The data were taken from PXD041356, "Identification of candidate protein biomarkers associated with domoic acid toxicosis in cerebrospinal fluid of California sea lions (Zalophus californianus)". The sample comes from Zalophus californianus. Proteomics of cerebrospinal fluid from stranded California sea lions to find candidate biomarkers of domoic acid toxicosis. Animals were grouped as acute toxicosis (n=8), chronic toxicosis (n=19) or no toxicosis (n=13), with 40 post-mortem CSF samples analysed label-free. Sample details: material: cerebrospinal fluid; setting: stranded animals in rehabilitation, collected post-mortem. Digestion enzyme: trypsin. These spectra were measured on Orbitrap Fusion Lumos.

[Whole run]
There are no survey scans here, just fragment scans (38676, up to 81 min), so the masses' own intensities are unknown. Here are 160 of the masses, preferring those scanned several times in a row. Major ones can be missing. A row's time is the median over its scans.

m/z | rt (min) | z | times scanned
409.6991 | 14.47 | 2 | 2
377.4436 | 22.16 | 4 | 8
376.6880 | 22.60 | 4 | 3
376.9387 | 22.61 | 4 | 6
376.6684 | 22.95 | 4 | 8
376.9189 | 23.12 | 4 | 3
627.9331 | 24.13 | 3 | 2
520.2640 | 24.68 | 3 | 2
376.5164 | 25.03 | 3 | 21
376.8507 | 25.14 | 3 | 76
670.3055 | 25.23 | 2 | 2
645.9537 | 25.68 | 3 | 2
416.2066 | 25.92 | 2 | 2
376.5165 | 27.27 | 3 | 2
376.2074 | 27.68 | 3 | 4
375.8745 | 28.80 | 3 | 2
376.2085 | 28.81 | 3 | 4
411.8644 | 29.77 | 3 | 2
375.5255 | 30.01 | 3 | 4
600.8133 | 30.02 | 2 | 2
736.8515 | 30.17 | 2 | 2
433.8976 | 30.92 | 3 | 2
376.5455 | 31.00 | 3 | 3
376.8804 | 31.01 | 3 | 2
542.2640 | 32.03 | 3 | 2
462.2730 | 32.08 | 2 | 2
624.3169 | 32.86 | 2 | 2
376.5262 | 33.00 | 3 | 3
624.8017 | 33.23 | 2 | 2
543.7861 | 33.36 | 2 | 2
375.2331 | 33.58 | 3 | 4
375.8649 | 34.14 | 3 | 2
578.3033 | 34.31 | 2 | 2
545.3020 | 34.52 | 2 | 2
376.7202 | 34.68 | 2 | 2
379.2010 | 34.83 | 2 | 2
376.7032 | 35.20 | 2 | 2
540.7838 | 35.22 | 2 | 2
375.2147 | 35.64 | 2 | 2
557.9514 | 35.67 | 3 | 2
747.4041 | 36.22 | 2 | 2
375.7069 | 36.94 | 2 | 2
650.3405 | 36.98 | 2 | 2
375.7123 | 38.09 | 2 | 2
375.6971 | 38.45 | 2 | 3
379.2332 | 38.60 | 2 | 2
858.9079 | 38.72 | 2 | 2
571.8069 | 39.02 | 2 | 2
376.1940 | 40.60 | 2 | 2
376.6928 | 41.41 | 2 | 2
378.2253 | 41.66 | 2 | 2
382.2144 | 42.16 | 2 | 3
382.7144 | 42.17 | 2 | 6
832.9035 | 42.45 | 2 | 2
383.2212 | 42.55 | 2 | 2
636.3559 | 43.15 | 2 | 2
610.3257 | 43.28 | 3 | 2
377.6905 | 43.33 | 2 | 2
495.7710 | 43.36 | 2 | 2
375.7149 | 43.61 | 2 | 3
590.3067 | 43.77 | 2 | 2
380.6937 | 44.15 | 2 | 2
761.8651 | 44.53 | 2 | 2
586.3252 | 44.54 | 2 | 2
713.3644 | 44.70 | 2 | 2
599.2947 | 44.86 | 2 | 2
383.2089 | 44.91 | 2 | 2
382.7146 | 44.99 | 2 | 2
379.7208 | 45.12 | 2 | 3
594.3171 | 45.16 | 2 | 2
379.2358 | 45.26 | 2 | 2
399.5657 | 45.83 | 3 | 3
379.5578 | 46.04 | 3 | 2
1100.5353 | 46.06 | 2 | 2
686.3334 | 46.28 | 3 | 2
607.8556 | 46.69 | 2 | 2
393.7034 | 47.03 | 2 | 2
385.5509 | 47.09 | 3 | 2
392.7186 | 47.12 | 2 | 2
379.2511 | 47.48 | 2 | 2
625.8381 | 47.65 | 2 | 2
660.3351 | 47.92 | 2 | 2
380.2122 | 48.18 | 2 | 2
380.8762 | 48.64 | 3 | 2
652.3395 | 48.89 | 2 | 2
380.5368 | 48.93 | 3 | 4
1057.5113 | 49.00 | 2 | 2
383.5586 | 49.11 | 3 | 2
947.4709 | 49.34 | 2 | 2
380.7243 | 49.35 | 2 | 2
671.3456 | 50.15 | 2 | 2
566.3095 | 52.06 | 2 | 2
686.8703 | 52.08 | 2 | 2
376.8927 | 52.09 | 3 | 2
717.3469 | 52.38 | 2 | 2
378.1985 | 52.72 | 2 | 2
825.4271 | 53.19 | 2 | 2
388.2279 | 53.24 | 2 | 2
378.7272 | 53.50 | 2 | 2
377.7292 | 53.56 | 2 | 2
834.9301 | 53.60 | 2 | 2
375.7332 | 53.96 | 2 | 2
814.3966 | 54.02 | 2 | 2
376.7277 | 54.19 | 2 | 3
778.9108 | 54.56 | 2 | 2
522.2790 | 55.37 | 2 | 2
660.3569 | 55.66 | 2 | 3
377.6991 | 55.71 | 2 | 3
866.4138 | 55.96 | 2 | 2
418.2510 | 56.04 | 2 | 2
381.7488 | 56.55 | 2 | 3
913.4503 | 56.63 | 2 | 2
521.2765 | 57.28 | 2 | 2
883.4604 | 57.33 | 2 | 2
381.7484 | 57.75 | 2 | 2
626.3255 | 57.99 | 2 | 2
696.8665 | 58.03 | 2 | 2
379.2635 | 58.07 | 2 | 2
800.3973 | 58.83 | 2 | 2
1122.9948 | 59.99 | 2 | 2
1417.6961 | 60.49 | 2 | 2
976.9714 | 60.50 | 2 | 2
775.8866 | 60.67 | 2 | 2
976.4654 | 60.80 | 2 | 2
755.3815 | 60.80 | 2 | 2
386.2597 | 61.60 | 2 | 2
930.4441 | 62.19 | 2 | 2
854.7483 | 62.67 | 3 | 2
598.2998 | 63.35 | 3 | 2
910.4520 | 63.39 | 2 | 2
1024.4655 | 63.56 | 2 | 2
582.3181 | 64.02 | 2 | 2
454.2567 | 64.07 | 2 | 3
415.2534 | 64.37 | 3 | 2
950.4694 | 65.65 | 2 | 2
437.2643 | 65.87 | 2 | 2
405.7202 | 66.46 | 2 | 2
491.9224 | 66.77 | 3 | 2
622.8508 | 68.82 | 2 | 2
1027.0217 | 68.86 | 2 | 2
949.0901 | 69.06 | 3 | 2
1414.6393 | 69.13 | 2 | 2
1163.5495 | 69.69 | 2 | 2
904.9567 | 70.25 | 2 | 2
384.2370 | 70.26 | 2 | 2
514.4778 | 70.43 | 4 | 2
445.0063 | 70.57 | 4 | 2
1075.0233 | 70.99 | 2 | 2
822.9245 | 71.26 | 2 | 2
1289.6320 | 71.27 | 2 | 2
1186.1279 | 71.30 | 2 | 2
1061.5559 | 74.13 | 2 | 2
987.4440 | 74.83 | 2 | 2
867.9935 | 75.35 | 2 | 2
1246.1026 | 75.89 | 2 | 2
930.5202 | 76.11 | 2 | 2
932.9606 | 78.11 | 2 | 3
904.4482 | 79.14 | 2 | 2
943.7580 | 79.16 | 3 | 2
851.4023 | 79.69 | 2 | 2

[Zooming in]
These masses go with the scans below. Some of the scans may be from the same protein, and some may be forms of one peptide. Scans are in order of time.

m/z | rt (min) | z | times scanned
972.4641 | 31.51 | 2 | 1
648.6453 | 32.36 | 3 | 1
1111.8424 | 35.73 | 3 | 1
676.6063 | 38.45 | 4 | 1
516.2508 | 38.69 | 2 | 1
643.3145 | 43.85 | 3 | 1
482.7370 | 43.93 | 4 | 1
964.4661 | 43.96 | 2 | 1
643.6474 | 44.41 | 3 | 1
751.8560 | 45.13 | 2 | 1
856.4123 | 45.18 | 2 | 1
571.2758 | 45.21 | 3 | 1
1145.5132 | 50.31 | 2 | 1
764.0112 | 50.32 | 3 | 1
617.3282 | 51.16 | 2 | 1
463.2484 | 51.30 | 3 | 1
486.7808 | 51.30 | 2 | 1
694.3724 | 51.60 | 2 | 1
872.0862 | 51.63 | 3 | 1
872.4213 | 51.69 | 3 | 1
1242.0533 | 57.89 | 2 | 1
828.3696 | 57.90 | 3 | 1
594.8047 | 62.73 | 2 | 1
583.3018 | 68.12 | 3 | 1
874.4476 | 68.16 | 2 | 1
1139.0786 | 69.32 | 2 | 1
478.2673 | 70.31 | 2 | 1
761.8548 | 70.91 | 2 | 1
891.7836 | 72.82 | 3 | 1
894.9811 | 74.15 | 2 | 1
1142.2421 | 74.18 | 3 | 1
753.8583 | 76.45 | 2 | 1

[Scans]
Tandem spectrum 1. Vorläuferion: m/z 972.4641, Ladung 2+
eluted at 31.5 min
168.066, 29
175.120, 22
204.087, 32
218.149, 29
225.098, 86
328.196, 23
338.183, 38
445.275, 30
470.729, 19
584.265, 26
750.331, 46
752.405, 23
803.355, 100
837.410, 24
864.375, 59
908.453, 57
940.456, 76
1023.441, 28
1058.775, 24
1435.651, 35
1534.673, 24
Shortlist: {"SHLDEVREQM[Oxidation]EEVQAK": 0.90}
Labelled peaks: y2 at 218.149 | b2 at 225.098 | y3-18 at 328.196 | b3 at 338.183 | y4 at 445.275 | b12^2 at 750.331 | b7 at 837.410 | precursor-64^2 at 940.456

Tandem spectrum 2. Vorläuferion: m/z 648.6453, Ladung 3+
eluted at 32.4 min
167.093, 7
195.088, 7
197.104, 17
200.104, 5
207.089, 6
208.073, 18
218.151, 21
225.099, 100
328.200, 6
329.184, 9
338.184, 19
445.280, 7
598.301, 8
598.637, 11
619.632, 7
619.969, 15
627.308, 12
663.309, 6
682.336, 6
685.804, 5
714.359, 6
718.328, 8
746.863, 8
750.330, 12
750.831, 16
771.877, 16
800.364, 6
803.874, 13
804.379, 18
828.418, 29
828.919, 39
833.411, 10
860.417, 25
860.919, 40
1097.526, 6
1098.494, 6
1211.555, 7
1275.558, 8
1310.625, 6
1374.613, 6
Same neutral mass as scan 1, at another charge. The peaks in common include scan 1's b2, b3, b12^2, y2 and y4.
Shortlist: {"SHLDEVREQM[Oxidation]EEVQAK": 0.90}
Labelled peaks: a2 at 197.104 | QA internal at 200.104 | b2-18 at 207.089 | y2 at 218.151 | b2 at 225.099 | y3-18 at 328.200 | y3-17 at 329.184 | b3 at 338.184 | y4 at 445.280 | y15^3 at 619.632 | y15^3 13C at 619.969 | precursor-64^3 at 627.308 | b6-18 at 663.309 | b11^2 at 685.804 | b12^2 at 750.330 | b12^2 13C at 750.831 | y13-64^2 at 771.877 | y13^2 at 803.874 | y13^2 13C at 804.379 | y14-64^2 at 828.418 | y14-64^2 13C at 828.919 | y14^2 at 860.417 | y14^2 13C at 860.919

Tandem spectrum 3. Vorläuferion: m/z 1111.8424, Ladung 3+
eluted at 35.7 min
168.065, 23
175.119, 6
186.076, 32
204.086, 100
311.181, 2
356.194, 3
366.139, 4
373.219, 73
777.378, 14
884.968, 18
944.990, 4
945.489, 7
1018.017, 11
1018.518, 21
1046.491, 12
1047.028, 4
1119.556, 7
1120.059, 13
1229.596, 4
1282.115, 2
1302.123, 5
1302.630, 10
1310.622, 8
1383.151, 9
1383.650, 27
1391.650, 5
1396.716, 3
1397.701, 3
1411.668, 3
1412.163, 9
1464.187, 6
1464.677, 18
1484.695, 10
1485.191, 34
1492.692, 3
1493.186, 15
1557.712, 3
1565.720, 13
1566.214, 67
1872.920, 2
Shortlist: no peptide assigned

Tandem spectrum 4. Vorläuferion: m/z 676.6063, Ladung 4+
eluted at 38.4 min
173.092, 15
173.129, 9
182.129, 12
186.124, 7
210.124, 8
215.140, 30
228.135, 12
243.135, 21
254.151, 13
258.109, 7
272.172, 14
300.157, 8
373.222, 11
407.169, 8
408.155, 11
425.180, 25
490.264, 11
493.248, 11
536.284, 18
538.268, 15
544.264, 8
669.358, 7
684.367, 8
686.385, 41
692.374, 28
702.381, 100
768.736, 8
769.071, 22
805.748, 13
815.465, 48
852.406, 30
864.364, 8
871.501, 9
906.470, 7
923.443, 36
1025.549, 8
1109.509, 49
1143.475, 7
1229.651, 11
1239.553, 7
Shortlist: {"ATVQGAQHVFQHAVTQEGKPVTNQK": 0.90}
Labelled peaks: b2 at 173.092 | b3-18 at 254.151 | y4 at 490.264 | y6-17 at 669.358 | y6 at 686.385 | y21^3 at 768.736 | y21^3 13C at 769.071 | y8 at 871.501 | y16^2 at 906.470 | y11 at 1229.651
Probably mixed in: LEGEAC[Carbamidomethyl]GVYTPR (2+, m/z 676.32): b2 at 243.135 | y2 at 272.172 | b3 at 300.157 | y3 at 373.222 | y4 at 536.284 | y6 at 692.374 | y7 at 852.406 | y8 at 923.443 | y10 at 1109.509

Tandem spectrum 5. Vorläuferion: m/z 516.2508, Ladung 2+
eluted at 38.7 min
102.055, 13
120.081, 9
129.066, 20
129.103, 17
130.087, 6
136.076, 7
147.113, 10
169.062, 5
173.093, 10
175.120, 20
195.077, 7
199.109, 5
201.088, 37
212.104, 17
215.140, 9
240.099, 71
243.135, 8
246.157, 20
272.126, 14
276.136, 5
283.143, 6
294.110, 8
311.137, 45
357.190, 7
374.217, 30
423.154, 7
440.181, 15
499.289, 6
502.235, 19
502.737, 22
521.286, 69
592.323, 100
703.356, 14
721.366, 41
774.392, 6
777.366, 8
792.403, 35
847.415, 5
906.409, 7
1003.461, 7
Shortlist: {"[Gln->pyro-Glu]-QQAEAFQAR": 0.99}
Labelled peaks: imm E at 102.055 | imm F at 120.081 | AE-28 internal at 173.093 | y1 at 175.120 | AE internal at 201.088 | a2 at 212.104 | b2 at 240.099 | y2 at 246.157 | AEA internal at 272.126 | FQ internal at 276.136 | a3 at 283.143 | b3-17 at 294.110 | b3 at 311.137 | y3-17 at 357.190 | y3 at 374.217 | b4-17 at 423.154 | b4 at 440.181 | y4 at 521.286 | y5 at 592.323 | y6-18 at 703.356 | y6 at 721.366 | y7-18 at 774.392 | y7 at 792.403

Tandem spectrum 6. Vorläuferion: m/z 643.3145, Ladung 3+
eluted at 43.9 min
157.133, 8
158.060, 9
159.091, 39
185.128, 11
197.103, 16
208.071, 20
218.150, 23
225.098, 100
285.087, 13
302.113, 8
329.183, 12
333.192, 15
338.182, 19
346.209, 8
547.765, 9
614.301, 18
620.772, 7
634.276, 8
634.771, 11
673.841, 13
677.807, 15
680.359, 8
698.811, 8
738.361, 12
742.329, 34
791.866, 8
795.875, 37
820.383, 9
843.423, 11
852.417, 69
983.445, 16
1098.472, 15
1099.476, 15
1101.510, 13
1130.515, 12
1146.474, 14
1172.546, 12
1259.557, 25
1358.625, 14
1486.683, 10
Against scan 1, this peptide measures about 15.99 Da lighter. Recurring here: scan 1's b2, b3 and y2. Moved by the same mass, divided by the ion's charge: scan 1's b12^2 to 742.329.
Shortlist: {"SHLDEVREQMEEVQAK": 0.99}
Labelled peaks: a2 at 197.103 | y2 at 218.150 | b2 at 225.098 | y3-17 at 329.183 | b3 at 338.182 | y3 at 346.209 | b9^2 at 547.765 | y15^3 at 614.301 | y11^2 at 673.841 | b11^2 at 677.807 | y12^2 at 738.361 | b12^2 at 742.329 | b13^2 at 791.866 | y13^2 at 795.875 | y14^2 at 852.417

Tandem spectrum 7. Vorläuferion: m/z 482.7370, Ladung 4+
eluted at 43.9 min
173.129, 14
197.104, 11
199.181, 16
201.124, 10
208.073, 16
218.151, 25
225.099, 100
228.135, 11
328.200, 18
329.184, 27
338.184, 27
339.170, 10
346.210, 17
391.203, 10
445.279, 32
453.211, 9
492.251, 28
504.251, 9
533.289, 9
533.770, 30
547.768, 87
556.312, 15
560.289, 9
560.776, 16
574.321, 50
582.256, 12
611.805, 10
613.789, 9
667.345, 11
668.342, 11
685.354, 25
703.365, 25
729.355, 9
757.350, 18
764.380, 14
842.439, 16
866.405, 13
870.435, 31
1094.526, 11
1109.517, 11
Same neutral mass as scan 6, in a different charge state and at about the same time. The peaks in common include scan 6's b2, b3, b9^2, y2 and y3.
Shortlist: {"SHLDEVREQMEEVQAK": 0.99}
Labelled peaks: a2 at 197.104 | y2-17 at 201.124 | y2 at 218.151 | b2 at 225.099 | VQ internal at 228.135 | y3-18 at 328.200 | y3-17 at 329.184 | b3 at 338.184 | y3 at 346.210 | y4 at 445.279 | b4 at 453.211 | b9^2 at 547.768 | y5-18 at 556.312 | y5 at 574.321 | b5 at 582.256 | y6-18 at 685.354 | y6 at 703.365 | y12-18^2 at 729.355 | b9 at 1094.526

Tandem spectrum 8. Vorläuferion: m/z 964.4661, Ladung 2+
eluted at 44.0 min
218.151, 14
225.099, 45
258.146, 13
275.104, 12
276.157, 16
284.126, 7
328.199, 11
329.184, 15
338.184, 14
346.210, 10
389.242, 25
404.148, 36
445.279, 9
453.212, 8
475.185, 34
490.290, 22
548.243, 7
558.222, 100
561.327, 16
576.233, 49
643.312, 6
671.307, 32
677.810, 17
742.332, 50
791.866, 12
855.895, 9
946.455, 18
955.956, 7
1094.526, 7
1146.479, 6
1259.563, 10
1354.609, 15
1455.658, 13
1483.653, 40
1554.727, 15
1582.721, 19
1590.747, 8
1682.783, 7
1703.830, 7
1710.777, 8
Same neutral mass as scan 7, at another charge and at about the same time. Recurring here: scan 7's b2, b3, b4, b9, y2, y3 and y4.
Shortlist: {"SHLDEVREQMEEVQAK": 0.99}
Labelled peaks: y2 at 218.151 | b2 at 225.099 | y3-18 at 328.199 | y3-17 at 329.184 | b3 at 338.184 | y3 at 346.210 | y4 at 445.279 | b4 at 453.212 | b11^2 at 677.810 | b12^2 at 742.332 | b13^2 at 791.866 | b14^2 at 855.895 | precursor-17^2 at 955.956 | b9 at 1094.526 | b11 at 1354.609 | a12 at 1455.658 | b12 at 1483.653 | a13 at 1554.727 | b13 at 1582.721 | y13 at 1590.747 | a14 at 1682.783 | y14 at 1703.830 | b14 at 1710.777

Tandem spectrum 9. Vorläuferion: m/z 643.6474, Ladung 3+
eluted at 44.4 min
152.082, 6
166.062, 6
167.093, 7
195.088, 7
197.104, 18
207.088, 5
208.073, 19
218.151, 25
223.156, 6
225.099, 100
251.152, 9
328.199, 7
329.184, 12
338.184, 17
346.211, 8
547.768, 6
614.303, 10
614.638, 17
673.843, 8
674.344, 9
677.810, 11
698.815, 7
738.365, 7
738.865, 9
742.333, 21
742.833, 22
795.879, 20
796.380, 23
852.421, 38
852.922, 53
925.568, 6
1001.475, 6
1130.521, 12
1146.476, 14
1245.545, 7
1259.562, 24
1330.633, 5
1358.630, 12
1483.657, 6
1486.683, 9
Shortlist: {"SHLDEVREQMEEVQAK selected as M+1": 0.99}
Labelled peaks: a2 at 197.104 | b2-18 at 207.088 | y2 at 218.151 | HL-28 internal at 223.156 | b2 at 225.099 | HL internal at 251.152 | y3-18 at 328.199 | y3-17 at 329.184 | b3 at 338.184 | y3 at 346.211 | b9^2 at 547.768 | y15^3 at 614.303 | y15^3 13C at 614.638 | y11^2 at 673.843 | y11^2 13C at 674.344 | b11^2 at 677.810 | y12^2 at 738.365 | y12^2 13C at 738.865 | b12^2 at 742.333 | b12^2 13C at 742.833 | y13^2 at 795.879 | y13^2 13C at 796.380 | y14^2 at 852.421 | y14^2 13C at 852.922 | b12 at 1483.657

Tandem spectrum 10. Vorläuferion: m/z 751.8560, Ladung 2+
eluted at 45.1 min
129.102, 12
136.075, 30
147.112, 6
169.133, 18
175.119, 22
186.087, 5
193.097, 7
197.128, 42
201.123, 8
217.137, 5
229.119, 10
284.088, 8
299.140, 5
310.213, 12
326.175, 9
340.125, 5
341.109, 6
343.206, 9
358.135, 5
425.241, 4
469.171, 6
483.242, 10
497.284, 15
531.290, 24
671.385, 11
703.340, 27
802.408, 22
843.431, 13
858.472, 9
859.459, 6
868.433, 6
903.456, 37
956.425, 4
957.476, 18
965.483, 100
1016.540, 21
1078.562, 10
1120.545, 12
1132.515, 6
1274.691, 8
Shortlist: {"EGDGQLTVGDAGLDR": 0.90}
Labelled peaks: y1 at 175.119 | b3-18 at 284.088 | b4-18 at 341.109 | GDGQ internal at 358.135 | b5-18 at 469.171 | y5 at 531.290 | y7 at 703.340 | y8 at 802.408 | y9 at 903.456 | y10 at 1016.540

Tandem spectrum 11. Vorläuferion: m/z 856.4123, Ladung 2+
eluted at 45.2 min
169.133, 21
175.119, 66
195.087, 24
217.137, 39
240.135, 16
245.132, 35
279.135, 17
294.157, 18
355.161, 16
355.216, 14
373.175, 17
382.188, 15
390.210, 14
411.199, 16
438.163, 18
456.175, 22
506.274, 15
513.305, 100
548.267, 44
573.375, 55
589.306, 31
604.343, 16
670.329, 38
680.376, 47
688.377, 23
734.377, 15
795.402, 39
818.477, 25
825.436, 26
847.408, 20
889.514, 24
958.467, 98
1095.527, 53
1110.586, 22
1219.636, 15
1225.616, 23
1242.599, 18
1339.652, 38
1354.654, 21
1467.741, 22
Shortlist: {"EKDPFHYDYQTLR": 0.98}
Labelled peaks: y1 at 175.119 | PF-28 internal at 217.137 | b2-18 at 240.135 | PF internal at 245.132 | b3-18 at 355.161 | b3 at 373.175 | PFH internal at 382.188 | y8^2 at 548.267 | y10^2 at 670.329 | y5 at 680.376 | y6 at 795.402 | precursor-18^2 at 847.408 | y7 at 958.467 | y8 at 1095.527 | y9 at 1242.599 | y10 at 1339.652

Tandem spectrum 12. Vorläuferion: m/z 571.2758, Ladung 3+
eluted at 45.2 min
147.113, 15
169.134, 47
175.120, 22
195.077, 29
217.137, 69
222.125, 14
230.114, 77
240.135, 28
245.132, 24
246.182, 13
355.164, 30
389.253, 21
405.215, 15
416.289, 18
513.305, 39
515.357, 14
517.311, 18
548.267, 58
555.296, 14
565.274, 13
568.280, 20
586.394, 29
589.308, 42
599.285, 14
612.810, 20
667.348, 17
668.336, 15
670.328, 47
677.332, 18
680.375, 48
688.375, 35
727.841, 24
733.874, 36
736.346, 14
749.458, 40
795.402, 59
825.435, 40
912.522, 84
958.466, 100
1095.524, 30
The same neutral mass as scan 11, at another charge and at about the same time. Recurring here: scan 11's y1, y5, y6, y7, y8, y8^2 and y10^2.
Shortlist: {"EKDPFHYDYQTLR": 0.99}
Labelled peaks: y1 at 175.120 | QT internal at 230.114 | b2-18 at 240.135 | b3-18 at 355.164 | y3 at 389.253 | y4 at 517.311 | y8^2 at 548.267 | precursor-18^3 at 565.274 | b5-18 at 599.285 | y10^2 at 670.328 | y5 at 680.375 | y11^2 at 727.841 | b6-18 at 736.346 | y6 at 795.402 | y7 at 958.466 | y8 at 1095.524

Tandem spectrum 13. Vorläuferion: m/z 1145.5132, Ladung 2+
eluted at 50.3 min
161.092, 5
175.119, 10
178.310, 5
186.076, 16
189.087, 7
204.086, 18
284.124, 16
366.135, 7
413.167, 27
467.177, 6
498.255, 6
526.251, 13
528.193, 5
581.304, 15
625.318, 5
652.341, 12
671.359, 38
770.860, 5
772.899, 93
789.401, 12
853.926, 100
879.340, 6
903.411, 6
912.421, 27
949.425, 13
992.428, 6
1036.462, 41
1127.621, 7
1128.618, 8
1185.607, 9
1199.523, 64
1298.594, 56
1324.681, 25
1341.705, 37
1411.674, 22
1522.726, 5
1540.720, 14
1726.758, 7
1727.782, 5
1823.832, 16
Shortlist: {"TSYDPGEEIVYSC[Carbamidomethyl]HAGYVSR": 0.99}
Labelled peaks: a2 at 161.092 | y1 at 175.119 | b2 at 189.087 | PGE internal at 284.124 | PGEE internal at 413.167 | b4 at 467.177 | PGEEI internal at 526.251 | y5 at 581.304 | PGEEIV internal at 625.318 | y6 at 652.341 | y13^2 at 770.860 | y7 at 789.401 | b8 at 879.340 | y16-18^2 at 903.411 | y16^2 at 912.421 | y8 at 949.425 | b9 at 992.428 | y9 at 1036.462 | y10 at 1199.523 | y11 at 1298.594 | y12 at 1411.674 | y13 at 1540.720 | y16 at 1823.832

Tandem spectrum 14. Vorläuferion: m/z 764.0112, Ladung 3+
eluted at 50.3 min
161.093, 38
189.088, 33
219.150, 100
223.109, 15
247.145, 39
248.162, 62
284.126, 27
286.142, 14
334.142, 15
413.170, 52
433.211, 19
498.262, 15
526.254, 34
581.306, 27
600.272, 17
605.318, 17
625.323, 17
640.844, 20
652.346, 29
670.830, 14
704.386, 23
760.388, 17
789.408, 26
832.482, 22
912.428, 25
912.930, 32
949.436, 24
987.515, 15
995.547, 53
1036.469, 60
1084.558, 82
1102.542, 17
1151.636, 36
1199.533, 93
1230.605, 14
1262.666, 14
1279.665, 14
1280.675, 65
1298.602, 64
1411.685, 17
The same neutral mass as scan 13, in a different charge state and at about the same time. Shared peaks include scan 13's y6, y7, y8, y9, y10, y11, y12 and y16^2.
Shortlist: {"TSYDPGEEIVYSC[Carbamidomethyl]HAGYVSR": 0.99}
Labelled peaks: a2 at 161.093 | b2 at 189.088 | PGE internal at 284.126 | b3-18 at 334.142 | PGEE internal at 413.170 | PGEEI internal at 526.254 | y5 at 581.306 | y10^2 at 600.272 | PGEEIV internal at 625.323 | y6 at 652.346 | y7 at 789.408 | y16^2 at 912.428 | y16^2 13C at 912.930 | y8 at 949.436 | y9 at 1036.469 | y10 at 1199.533 | y11 at 1298.602 | y12 at 1411.685
Probably mixed in: FVEGVYKVELDTK (2+, m/z 763.91): b2 at 247.145 | y2 at 248.162 | b4 at 433.211 | y5 at 605.318 | y6 at 704.386 | y7 at 832.482 | y8 at 995.547 | y10 at 1151.636 | b11 at 1279.665 | y11 at 1280.675

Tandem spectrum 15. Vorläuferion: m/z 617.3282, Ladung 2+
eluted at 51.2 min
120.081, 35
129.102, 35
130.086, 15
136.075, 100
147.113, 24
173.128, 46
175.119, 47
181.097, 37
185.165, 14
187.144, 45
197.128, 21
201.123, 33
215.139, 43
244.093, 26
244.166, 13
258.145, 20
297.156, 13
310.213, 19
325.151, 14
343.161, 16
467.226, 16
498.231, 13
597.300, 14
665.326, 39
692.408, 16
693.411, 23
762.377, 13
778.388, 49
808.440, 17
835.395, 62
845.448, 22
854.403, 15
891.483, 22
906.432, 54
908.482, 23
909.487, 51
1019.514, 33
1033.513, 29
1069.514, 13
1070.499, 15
Shortlist: {"LTLAGPVDYER": 0.99}
Labelled peaks: imm Y at 136.075 | y1 at 175.119 | a2 at 187.144 | b2-18 at 197.128 | b2 at 215.139 | b3-18 at 310.213 | y3 at 467.226 | y7 at 835.395 | y8 at 906.432 | y9 at 1019.514

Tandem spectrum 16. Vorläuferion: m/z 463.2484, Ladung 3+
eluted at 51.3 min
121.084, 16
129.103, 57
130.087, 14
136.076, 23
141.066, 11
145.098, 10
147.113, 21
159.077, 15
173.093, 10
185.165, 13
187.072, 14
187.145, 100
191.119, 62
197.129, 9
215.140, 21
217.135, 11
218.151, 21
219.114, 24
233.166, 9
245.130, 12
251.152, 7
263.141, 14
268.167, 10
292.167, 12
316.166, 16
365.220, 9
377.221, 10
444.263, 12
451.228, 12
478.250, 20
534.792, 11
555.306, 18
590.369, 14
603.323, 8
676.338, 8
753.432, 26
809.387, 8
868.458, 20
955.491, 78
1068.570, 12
Shortlist: {"FATLSDYKPFAK": 0.99}
Labelled peaks: y1-18 at 129.103 | y1-17 at 130.087 | imm Y at 136.076 | AT-28 internal at 145.098 | y1 at 147.113 | AT internal at 173.093 | TL-28 internal at 187.145 | a2 at 191.119 | TL-18 internal at 197.129 | TL internal at 215.140 | PF-28 internal at 217.135 | y2 at 218.151 | b2 at 219.114 | PF internal at 245.130 | a3 at 292.167 | PFA internal at 316.166 | y3 at 365.220 | y6^2 at 377.221 | y4-18 at 444.263 | y8^2 at 478.250 | y9^2 at 534.792 | y5 at 590.369 | y6 at 753.432 | y7 at 868.458 | y8 at 955.491 | y9 at 1068.570

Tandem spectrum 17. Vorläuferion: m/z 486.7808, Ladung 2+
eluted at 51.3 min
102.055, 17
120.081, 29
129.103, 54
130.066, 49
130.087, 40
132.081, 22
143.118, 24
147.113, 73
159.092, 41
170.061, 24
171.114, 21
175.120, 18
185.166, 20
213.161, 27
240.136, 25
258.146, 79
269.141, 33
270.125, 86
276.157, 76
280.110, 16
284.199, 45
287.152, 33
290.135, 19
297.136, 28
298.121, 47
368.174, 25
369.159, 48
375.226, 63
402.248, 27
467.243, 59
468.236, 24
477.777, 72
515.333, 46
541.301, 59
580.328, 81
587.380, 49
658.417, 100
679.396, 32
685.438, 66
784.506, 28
Shortlist: {"QWAVLVEK": 0.99}
Labelled peaks: imm E at 102.055 | y1-18 at 129.103 | y1-17 at 130.087 | AV-28 internal at 143.118 | y1 at 147.113 | imm W at 159.092 | AV internal at 171.114 | VL-28 internal at 185.166 | VL internal at 213.161 | y2-18 at 258.146 | y2 at 276.157 | AVL internal at 284.199 | a2 at 287.152 | b2-18 at 297.136 | b2-17 at 298.121 | b3-18 at 368.174 | b3-17 at 369.159 | y3 at 375.226 | b4-18 at 467.243 | precursor-18^2 at 477.777 | b5-18 at 580.328 | y5 at 587.380 | y6 at 658.417 | b6-18 at 679.396

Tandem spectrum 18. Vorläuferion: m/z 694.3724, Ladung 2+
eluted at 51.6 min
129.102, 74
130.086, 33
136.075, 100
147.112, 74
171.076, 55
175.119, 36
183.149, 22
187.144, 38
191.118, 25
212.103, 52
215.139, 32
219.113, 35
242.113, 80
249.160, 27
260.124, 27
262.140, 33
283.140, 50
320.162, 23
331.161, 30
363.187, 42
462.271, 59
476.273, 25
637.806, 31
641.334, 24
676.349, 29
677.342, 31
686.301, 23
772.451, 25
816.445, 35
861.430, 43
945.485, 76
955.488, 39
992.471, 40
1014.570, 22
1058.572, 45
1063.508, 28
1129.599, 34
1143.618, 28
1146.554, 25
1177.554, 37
The same neutral mass as scan 16, at another charge and at about the same time. The peaks in common include that scan's b2, y1 and y8.
Shortlist: {"FATLSDYKPFAK": 0.90}
Labelled peaks: y1-18 at 129.102 | y1-17 at 130.086 | imm Y at 136.075 | y1 at 147.112 | a2 at 191.118 | b2 at 219.113 | b3 at 320.162 | y4 at 462.271 | y8 at 955.488

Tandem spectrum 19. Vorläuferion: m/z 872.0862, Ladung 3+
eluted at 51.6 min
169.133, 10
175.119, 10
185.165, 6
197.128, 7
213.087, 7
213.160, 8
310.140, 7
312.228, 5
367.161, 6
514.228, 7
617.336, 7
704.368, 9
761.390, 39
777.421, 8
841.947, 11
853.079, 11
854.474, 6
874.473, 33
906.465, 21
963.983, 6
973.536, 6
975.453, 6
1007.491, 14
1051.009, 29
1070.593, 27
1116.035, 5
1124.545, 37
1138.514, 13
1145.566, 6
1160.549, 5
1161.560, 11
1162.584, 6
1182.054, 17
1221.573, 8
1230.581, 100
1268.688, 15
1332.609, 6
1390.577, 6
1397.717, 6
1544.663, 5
Shortlist: {"GPPDFSSDEEREPTPVLGSGAAVSGR": 0.99}
Labelled peaks: PV-28 internal at 169.133 | y1 at 175.119 | VL-28 internal at 185.165 | PV internal at 197.128 | PD internal at 213.087 | VL internal at 213.160 | PPD internal at 310.140 | b4 at 367.161 | b5 at 514.228 | y7 at 617.336 | y8 at 704.368 | y9 at 761.390 | y16^2 at 777.421 | y17^2 at 841.947 | y25^3 at 853.079 | y10 at 874.473 | y18^2 at 906.465 | y19^2 at 963.983 | y11 at 973.536 | y20^2 at 1007.491 | y21^2 at 1051.009 | y12 at 1070.593 | y22-17^2 at 1116.035 | y22^2 at 1124.545 | y23^2 at 1182.054 | y24-18^2 at 1221.573 | y24^2 at 1230.581 | y14 at 1268.688 | b14 at 1544.663

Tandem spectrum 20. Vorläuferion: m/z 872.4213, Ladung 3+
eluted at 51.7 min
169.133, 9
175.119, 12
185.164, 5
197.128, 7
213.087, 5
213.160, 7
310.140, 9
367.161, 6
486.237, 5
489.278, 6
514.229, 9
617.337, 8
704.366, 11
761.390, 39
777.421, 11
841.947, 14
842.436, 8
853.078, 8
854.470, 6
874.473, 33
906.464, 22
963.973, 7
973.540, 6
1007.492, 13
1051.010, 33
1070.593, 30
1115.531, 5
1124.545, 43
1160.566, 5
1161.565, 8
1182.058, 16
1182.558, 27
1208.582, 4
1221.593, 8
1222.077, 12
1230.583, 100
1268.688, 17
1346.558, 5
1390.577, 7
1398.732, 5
Shortlist: {"GPPDFSSDEEREPTPVLGSGAAVSGR selected as M+1": 0.99}
Labelled peaks: PV-28 internal at 169.133 | y1 at 175.119 | VL-28 internal at 185.164 | PV internal at 197.128 | PD internal at 213.087 | VL internal at 213.160 | PPD internal at 310.140 | b4 at 367.161 | a5 at 486.237 | y5 at 489.278 | b5 at 514.229 | y7 at 617.337 | y8 at 704.366 | y9 at 761.390 | y16^2 at 777.421 | y17^2 at 841.947 | y25^3 at 853.078 | y10 at 874.473 | y18^2 at 906.464 | y19^2 at 963.973 | y11 at 973.540 | y20^2 at 1007.492 | y21^2 at 1051.010 | y12 at 1070.593 | y22-18^2 at 1115.531 | y22^2 at 1124.545 | y23^2 at 1182.058 | y23^2 13C at 1182.558 | y24-17^2 at 1222.077 | y24^2 at 1230.583 | y14 at 1268.688 | b12 at 1346.558

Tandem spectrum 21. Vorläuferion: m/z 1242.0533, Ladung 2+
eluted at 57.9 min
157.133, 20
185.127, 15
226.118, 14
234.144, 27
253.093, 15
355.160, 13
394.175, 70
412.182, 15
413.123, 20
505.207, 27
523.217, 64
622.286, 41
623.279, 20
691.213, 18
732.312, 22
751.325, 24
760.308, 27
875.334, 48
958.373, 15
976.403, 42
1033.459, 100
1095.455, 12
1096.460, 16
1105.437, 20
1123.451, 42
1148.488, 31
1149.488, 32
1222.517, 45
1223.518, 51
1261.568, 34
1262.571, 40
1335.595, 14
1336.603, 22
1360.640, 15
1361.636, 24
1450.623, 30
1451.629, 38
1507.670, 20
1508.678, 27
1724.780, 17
Shortlist: {"AIYDC[Carbamidomethyl]HDTFVLDGPQEVEC[Carbamidomethyl]SK": 0.99}
Labelled peaks: a2 at 157.133 | b2 at 185.127 | PQ internal at 226.118 | y2 at 234.144 | HD internal at 253.093 | PQE internal at 355.160 | y3 at 394.175 | GPQE internal at 412.182 | DC[Carbamidomethyl]H internal at 413.123 | y4-18 at 505.207 | y4 at 523.217 | y5 at 622.286 | a6 at 732.312 | y6 at 751.325 | b6 at 760.308 | b7 at 875.334 | b8-18 at 958.373 | y9 at 1033.459 | a9 at 1095.455 | a9 13C at 1096.460 | b9-18 at 1105.437 | b9 at 1123.451 | y10 at 1148.488 | y10 13C at 1149.488 | b10 at 1222.517 | b10 13C at 1223.518 | y11 at 1261.568 | y11 13C at 1262.571 | b11 at 1335.595 | b11 13C at 1336.603 | y12 at 1360.640 | y12 13C at 1361.636 | b12 at 1450.623 | b12 13C at 1451.629

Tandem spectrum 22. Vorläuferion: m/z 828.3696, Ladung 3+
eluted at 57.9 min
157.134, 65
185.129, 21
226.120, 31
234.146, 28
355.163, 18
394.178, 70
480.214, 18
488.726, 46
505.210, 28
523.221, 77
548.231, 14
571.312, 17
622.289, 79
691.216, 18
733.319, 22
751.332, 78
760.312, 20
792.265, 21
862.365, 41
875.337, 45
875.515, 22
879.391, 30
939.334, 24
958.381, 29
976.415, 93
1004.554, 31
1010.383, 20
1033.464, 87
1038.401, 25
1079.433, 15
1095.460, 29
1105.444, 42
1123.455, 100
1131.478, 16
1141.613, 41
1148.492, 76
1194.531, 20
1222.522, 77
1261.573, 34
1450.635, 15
The same neutral mass as scan 21, in a different charge state and at about the same time. Recurring here: that scan's y2, y3, y4, y5, y6, y9, y10 and y11.
Shortlist: {"AIYDC[Carbamidomethyl]HDTFVLDGPQEVEC[Carbamidomethyl]SK": 0.99}
Labelled peaks: a2 at 157.134 | b2 at 185.129 | PQ internal at 226.120 | y2 at 234.146 | PQE internal at 355.163 | y3 at 394.178 | y8-17^2 at 480.214 | y8^2 at 488.726 | y4-18 at 505.210 | y4 at 523.221 | y5 at 622.289 | y6-18 at 733.319 | y6 at 751.332 | b6 at 760.312 | y7-17 at 862.365 | b7 at 875.337 | y7 at 879.391 | b8-18 at 958.381 | y9 at 1033.464 | a9 at 1095.460 | b9-18 at 1105.444 | b9 at 1123.455 | y10 at 1148.492 | a10 at 1194.531 | b10 at 1222.522 | y11 at 1261.573 | b12 at 1450.635

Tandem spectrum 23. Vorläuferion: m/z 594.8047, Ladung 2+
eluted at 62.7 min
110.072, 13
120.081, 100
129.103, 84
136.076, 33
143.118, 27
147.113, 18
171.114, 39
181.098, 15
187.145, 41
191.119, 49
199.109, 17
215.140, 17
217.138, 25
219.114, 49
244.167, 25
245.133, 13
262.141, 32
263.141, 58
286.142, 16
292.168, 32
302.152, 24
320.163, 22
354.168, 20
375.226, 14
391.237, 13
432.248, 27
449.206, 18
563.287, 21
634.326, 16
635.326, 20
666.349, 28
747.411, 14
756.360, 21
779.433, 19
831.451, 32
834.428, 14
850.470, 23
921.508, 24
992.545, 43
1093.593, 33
Relative to scan 16, the neutral mass is about 199.13 Da lighter. The peaks in common include that scan's b2. Shifted by that mass: scan 16's y5 to 391.237 (y3 here), y8 to 756.360 (y6 here).
Shortlist: {"FATLSDYKPF": 0.99}
Labelled peaks: imm F at 120.081 | imm Y at 136.076 | a2 at 191.119 | b2 at 219.114 | y2 at 263.141 | a3 at 292.168 | b3-18 at 302.152 | b3 at 320.163 | y3 at 391.237 | y6 at 756.360

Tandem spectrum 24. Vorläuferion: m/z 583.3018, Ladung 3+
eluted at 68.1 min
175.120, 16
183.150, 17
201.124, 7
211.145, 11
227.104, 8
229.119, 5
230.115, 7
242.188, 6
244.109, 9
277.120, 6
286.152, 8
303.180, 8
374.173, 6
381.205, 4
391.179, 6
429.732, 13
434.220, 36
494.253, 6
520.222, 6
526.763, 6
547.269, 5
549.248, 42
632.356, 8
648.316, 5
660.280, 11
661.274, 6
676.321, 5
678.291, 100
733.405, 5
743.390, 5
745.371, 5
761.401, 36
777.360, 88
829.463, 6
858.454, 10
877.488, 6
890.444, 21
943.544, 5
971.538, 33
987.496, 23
Shortlist: {"LKGWFEPLVEDMQR": 0.99}
Labelled peaks: y1 at 175.120 | PL-28 internal at 183.150 | VE-28 internal at 201.124 | PL internal at 211.145 | EP internal at 227.104 | VE internal at 229.119 | b2 at 242.188 | GW internal at 244.109 | FE internal at 277.120 | y2-17 at 286.152 | y2 at 303.180 | FEP internal at 374.173 | b6^2 at 381.205 | GWF internal at 391.179 | b7^2 at 429.732 | y3 at 434.220 | y8^2 at 494.253 | GWFE internal at 520.222 | y4 at 549.248 | b5 at 632.356 | y5-18 at 660.280 | y5 at 678.291 | a6 at 733.405 | b6-18 at 743.390 | b6 at 761.401 | y6 at 777.360 | b7 at 858.454 | y7 at 890.444 | a8 at 943.544 | b8 at 971.538 | y8 at 987.496

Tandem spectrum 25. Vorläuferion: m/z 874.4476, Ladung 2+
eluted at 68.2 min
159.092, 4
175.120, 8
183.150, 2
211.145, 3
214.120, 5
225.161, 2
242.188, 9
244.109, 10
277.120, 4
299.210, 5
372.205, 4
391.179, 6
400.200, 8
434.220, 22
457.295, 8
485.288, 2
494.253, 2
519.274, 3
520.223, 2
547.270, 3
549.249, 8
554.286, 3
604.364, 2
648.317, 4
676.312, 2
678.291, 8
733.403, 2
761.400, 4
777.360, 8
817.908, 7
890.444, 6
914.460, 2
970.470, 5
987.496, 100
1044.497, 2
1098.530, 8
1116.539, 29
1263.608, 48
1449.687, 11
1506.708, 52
Same neutral mass as scan 24, in a different charge state and at about the same time. The peaks in common include that scan's y1, y3, y4, y5, y6, y7, y8 and y8^2.
Shortlist: {"LKGWFEPLVEDMQR": 0.99}
Labelled peaks: imm W at 159.092 | y1 at 175.120 | PL-28 internal at 183.150 | PL internal at 211.145 | b2-17 at 225.161 | b2 at 242.188 | GW internal at 244.109 | FE internal at 277.120 | b3 at 299.210 | KGW internal at 372.205 | GWF internal at 391.179 | y3 at 434.220 | a4 at 457.295 | b4 at 485.288 | y8^2 at 494.253 | KGWF internal at 519.274 | GWFE internal at 520.223 | y4 at 549.249 | PLVED internal at 554.286 | y5 at 678.291 | a6 at 733.403 | b6 at 761.400 | y6 at 777.360 | y13^2 at 817.908 | y7 at 890.444 | y8-17 at 970.470 | y8 at 987.496 | y9-18 at 1098.530 | y9 at 1116.539 | y10 at 1263.608 | y11 at 1449.687 | y12 at 1506.708

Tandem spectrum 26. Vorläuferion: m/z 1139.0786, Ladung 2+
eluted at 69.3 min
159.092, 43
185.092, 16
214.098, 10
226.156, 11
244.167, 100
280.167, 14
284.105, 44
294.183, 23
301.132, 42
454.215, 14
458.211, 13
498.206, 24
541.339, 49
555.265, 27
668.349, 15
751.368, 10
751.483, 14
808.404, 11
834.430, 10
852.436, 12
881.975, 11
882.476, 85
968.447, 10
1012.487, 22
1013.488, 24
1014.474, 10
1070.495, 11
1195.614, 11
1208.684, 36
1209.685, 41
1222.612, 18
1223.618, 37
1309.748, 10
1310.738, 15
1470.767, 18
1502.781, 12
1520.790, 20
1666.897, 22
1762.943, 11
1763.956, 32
Shortlist: {"WNVDPPVC[Carbamidomethyl]TPVTC[Carbamidomethyl]PLPSIPK": 0.90}
Labelled peaks: imm W at 159.092 | PS internal at 185.092 | y2-18 at 226.156 | y2 at 244.167 | b2-17 at 284.105 | PPV internal at 294.183 | b2 at 301.132 | PPVC[Carbamidomethyl] internal at 454.215 | PVC[Carbamidomethyl]T internal at 458.211 | b4-17 at 498.206 | y5 at 541.339 | PPVC[Carbamidomethyl]T internal at 555.265 | PVTC[Carbamidomethyl]PL internal at 668.349 | y7 at 751.483 | b7 at 808.404 | y16^2 at 881.975 | b8 at 968.447 | y11 at 1208.684 | y11 13C at 1209.685 | y12 at 1309.748 | y16 at 1762.943

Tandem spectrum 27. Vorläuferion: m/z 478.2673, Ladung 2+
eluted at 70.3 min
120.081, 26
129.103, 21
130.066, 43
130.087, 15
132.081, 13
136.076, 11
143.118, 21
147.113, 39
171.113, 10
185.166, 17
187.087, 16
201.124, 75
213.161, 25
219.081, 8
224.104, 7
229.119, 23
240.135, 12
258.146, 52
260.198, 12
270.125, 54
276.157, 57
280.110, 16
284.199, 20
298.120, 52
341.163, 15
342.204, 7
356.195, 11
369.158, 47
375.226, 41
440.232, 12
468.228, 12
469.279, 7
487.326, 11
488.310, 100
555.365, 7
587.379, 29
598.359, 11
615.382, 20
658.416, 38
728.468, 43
Compared with scan 17, this peptide measures about 17.03 Da lighter. Shared peaks include scan 17's y1, y2, y3, y5 and y6.
Shortlist: {"[Gln->pyro-Glu]-QWAVLVEK": 0.99}
Labelled peaks: y1-18 at 129.103 | y1-17 at 130.087 | AV-28 internal at 143.118 | y1 at 147.113 | AV internal at 171.113 | VL-28 internal at 185.166 | VE-28 internal at 201.124 | VL internal at 213.161 | VE internal at 229.119 | y2-18 at 258.146 | a2 at 270.125 | y2 at 276.157 | b2-18 at 280.110 | AVL internal at 284.199 | b2 at 298.120 | a3 at 341.163 | LVE internal at 342.204 | b3 at 369.158 | y3 at 375.226 | a4 at 440.232 | b4 at 468.228 | y4 at 488.310 | y5 at 587.379 | y6 at 658.416

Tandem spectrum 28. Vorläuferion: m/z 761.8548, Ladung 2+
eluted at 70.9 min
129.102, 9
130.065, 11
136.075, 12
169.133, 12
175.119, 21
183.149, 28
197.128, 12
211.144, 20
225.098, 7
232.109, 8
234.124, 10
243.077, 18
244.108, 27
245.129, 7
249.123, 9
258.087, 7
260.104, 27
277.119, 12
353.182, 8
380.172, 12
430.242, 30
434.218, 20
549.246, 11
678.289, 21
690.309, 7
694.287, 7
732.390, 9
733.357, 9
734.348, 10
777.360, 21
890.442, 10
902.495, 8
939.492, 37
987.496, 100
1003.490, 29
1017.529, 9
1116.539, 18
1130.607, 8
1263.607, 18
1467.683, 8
Against scan 25, this peptide measures about 225.19 Da lighter. Recurring here: scan 25's y3, y4, y5, y6, y7, y8, y9 and y10. Moved by the same mass: scan 25's b4 to 260.104 (b2 here).
Shortlist: {"GW[Oxidation]FEPLVEDMQR": 0.99}
Labelled peaks: y1 at 175.119 | PL-28 internal at 183.149 | PL internal at 211.144 | a2 at 232.109 | FE-28 internal at 249.123 | b2 at 260.104 | FE internal at 277.119 | y3 at 434.218 | y4 at 549.246 | y5 at 678.289 | y6 at 777.360 | y7 at 890.442 | y8 at 987.496 | y9 at 1116.539 | y10 at 1263.607

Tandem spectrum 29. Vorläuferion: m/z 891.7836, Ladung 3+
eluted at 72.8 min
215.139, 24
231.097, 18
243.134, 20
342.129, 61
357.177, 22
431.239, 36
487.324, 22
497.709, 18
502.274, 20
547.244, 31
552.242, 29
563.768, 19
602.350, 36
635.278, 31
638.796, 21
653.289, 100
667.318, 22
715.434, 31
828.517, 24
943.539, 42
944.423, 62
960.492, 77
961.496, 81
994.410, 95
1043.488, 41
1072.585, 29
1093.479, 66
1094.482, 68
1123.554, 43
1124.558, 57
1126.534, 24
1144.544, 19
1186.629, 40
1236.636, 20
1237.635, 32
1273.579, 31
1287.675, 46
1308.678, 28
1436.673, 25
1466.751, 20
Shortlist: {"LEDKDDLDVTELTNEDLLDQLVK": 0.99}
Labelled peaks: a2 at 215.139 | b2 at 243.134 | LDQ internal at 357.177 | y4 at 487.324 | b10-18^2 at 563.768 | y5 at 602.350 | y6 at 715.434 | y7 at 828.517 | y8 at 943.539 | b8 at 944.423 | b9 at 1043.488 | y9 at 1072.585 | b10-18 at 1126.534 | b10 at 1144.544 | y10 at 1186.629 | b11 at 1273.579 | y11 at 1287.675
Probably mixed in: HGEEVTPEDVLSAAIYPDVFAHFK (3+, m/z 891.11): y3 at 431.239 | y4 at 502.274 | b5 at 552.242 | b6 at 653.289 | y8 at 960.492 | b9 at 994.410 | b10 at 1093.479 | y9 at 1123.554 | y10 at 1236.636

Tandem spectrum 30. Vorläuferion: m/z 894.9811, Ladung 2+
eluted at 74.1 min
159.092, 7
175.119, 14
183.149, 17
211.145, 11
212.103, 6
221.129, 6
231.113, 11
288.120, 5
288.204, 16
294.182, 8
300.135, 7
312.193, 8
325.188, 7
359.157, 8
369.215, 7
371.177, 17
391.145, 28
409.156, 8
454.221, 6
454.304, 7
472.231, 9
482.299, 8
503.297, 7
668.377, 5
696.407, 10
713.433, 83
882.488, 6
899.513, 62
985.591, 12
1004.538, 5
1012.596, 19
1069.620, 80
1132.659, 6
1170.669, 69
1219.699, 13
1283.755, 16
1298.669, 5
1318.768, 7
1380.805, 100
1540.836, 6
Shortlist: {"FTC[Carbamidomethyl]PLTGLWPINTLR": 0.99}
Labelled peaks: imm W at 159.092 | y1 at 175.119 | PL-28 internal at 183.149 | PL internal at 211.145 | a2 at 221.129 | b2-18 at 231.113 | y2 at 288.204 | PLT-18 internal at 294.182 | PLT internal at 312.193 | PIN internal at 325.188 | PLTG internal at 369.215 | C[Carbamidomethyl]PL internal at 371.177 | b3-18 at 391.145 | b3 at 409.156 | PLTGL internal at 482.299 | y4 at 503.297 | PLTGLW internal at 668.377 | y6-17 at 696.407 | y6 at 713.433 | y7-17 at 882.488 | y7 at 899.513 | y8 at 1012.596 | y9 at 1069.620 | y10 at 1170.669 | y11 at 1283.755 | y12 at 1380.805 | y13 at 1540.836

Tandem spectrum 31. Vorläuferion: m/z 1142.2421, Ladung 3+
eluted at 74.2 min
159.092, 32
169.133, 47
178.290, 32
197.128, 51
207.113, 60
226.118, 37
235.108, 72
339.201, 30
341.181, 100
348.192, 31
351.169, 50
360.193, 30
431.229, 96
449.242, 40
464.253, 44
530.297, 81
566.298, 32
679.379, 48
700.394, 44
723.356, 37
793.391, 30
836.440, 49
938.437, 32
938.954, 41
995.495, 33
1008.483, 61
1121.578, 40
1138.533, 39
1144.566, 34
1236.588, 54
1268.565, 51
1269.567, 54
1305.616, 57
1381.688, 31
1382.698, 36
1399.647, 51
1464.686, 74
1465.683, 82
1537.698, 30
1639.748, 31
Shortlist: {"AYLTVLGVPDKPQISGFSSPVMEGDLMQLTCK": 0.90}
Labelled peaks: VP-28 internal at 169.133 | VP internal at 197.128 | a2 at 207.113 | PQ internal at 226.118 | b2 at 235.108 | PQI internal at 339.201 | PDK internal at 341.181 | b3 at 348.192 | y3 at 351.169 | b4-18 at 431.229 | b4 at 449.242 | y4 at 464.253 | b5-18 at 530.297 | PDKPQI internal at 679.379 | b7-18 at 700.394 | y6 at 723.356 | y7 at 836.440 | y9 at 1008.483 | y11 at 1268.565 | y11 13C at 1269.567 | y13 at 1464.686 | y13 13C at 1465.683

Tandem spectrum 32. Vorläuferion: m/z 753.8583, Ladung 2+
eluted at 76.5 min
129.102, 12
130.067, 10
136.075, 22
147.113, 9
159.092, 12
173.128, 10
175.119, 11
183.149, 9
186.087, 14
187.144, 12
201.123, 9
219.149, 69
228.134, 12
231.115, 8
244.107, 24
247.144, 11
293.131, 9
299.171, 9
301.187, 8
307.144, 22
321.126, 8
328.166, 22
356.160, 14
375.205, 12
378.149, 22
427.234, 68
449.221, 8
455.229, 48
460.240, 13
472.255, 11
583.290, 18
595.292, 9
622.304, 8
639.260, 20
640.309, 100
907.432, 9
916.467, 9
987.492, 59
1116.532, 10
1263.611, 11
Compared with scan 28, this peptide measures about 15.99 Da lighter. The peaks in common include scan 28's y1, y8, y9 and y10. Moved by the same mass: that scan's b2 to 244.107.
Shortlist: {"GWFEPLVEDMQR": 0.90}
Labelled peaks: imm W at 159.092 | y1 at 175.119 | b2 at 244.107 | y8 at 987.492 | y9 at 1116.532 | y10 at 1263.611

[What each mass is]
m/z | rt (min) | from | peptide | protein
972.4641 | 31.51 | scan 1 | SHLDEVREQM[Oxidation]EEVQAK | APOE
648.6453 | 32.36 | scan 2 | SHLDEVREQM[Oxidation]EEVQAK | APOE
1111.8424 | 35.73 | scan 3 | unlabelled | -
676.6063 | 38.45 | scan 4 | ATVQGAQHVFQHAVTQEGKPVTNQK | BLMH
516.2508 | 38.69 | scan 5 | [Gln->pyro-Glu]-QQAEAFQAR | APOE
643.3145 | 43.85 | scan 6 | SHLDEVREQMEEVQAK | APOE
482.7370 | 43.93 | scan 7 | SHLDEVREQMEEVQAK | APOE
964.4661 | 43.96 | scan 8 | SHLDEVREQMEEVQAK | APOE
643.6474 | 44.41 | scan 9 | SHLDEVREQMEEVQAK selected as M+1 | APOE
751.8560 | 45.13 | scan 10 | EGDGQLTVGDAGLDR | Protocadherin-8 (A0A6J2CNV3)
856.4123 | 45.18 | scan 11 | EKDPFHYDYQTLR | FXYD6
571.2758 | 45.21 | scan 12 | EKDPFHYDYQTLR | FXYD6
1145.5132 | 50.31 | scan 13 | TSYDPGEEIVYSC[Carbamidomethyl]HAGYVSR | APOH
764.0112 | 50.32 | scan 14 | TSYDPGEEIVYSC[Carbamidomethyl]HAGYVSR | APOH
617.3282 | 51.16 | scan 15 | LTLAGPVDYER | Protocadherin-8 (A0A6J2CNV3)
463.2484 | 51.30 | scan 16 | FATLSDYKPFAK | APOH
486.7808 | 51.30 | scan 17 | QWAVLVEK | APOE
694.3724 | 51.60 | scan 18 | FATLSDYKPFAK | APOH
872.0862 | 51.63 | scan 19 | GPPDFSSDEEREPTPVLGSGAAVSGR | TMPO
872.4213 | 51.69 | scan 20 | GPPDFSSDEEREPTPVLGSGAAVSGR selected as M+1 | TMPO
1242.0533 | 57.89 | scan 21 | AIYDC[Carbamidomethyl]HDTFVLDGPQEVEC[Carbamidomethyl]SK | APOH
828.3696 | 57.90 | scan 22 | AIYDC[Carbamidomethyl]HDTFVLDGPQEVEC[Carbamidomethyl]SK | APOH
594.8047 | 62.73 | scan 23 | FATLSDYKPF | APOH
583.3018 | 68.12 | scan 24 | LKGWFEPLVEDMQR | APOE
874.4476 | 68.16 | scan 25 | LKGWFEPLVEDMQR | APOE
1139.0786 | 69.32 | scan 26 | WNVDPPVC[Carbamidomethyl]TPVTC[Carbamidomethyl]PLPSIPK | APOH
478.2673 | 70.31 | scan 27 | [Gln->pyro-Glu]-QWAVLVEK | APOE
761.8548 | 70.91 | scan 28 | GW[Oxidation]FEPLVEDMQR | APOE
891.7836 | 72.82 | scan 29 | LEDKDDLDVTELTNEDLLDQLVK | TMPO
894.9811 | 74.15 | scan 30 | FTC[Carbamidomethyl]PLTGLWPINTLR | APOH
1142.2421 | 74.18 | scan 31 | AYLTVLGVPDKPQISGFSSPVMEGDLMQLTCK | CADM2
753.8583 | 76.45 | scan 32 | GWFEPLVEDMQR | APOE

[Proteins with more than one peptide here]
- Scans 1, 2, 5, 6, 7, 8, 9, 17, 24, 25, 27, 28 and 32: 5 peptides of Apolipoprotein E (APOE, Q7M2U7). These scans cover residues 257-272 and 282-312 of its 329 residues.
- Scans 10 and 15: 2 peptides of Protocadherin-8 (LOC113919183, A0A6J2CNV3). These scans cover residues 78-92 and 306-316 of its 1071 residues.
- Scans 13, 14, 16, 18, 21, 22, 23, 26 and 30: 6 peptides of Beta-2-glycoprotein 1 (APOH, A0A6J2FP10). These scans cover residues 39-58, 64-78, 130-161 and 230-250 of its 345 residues.
- Scans 19, 20 and 29: 2 peptides of Thymopoietin isoform X1 (TMPO, A0A6J2D284). These scans cover residues 61-86 and 104-126 of its 693 residues.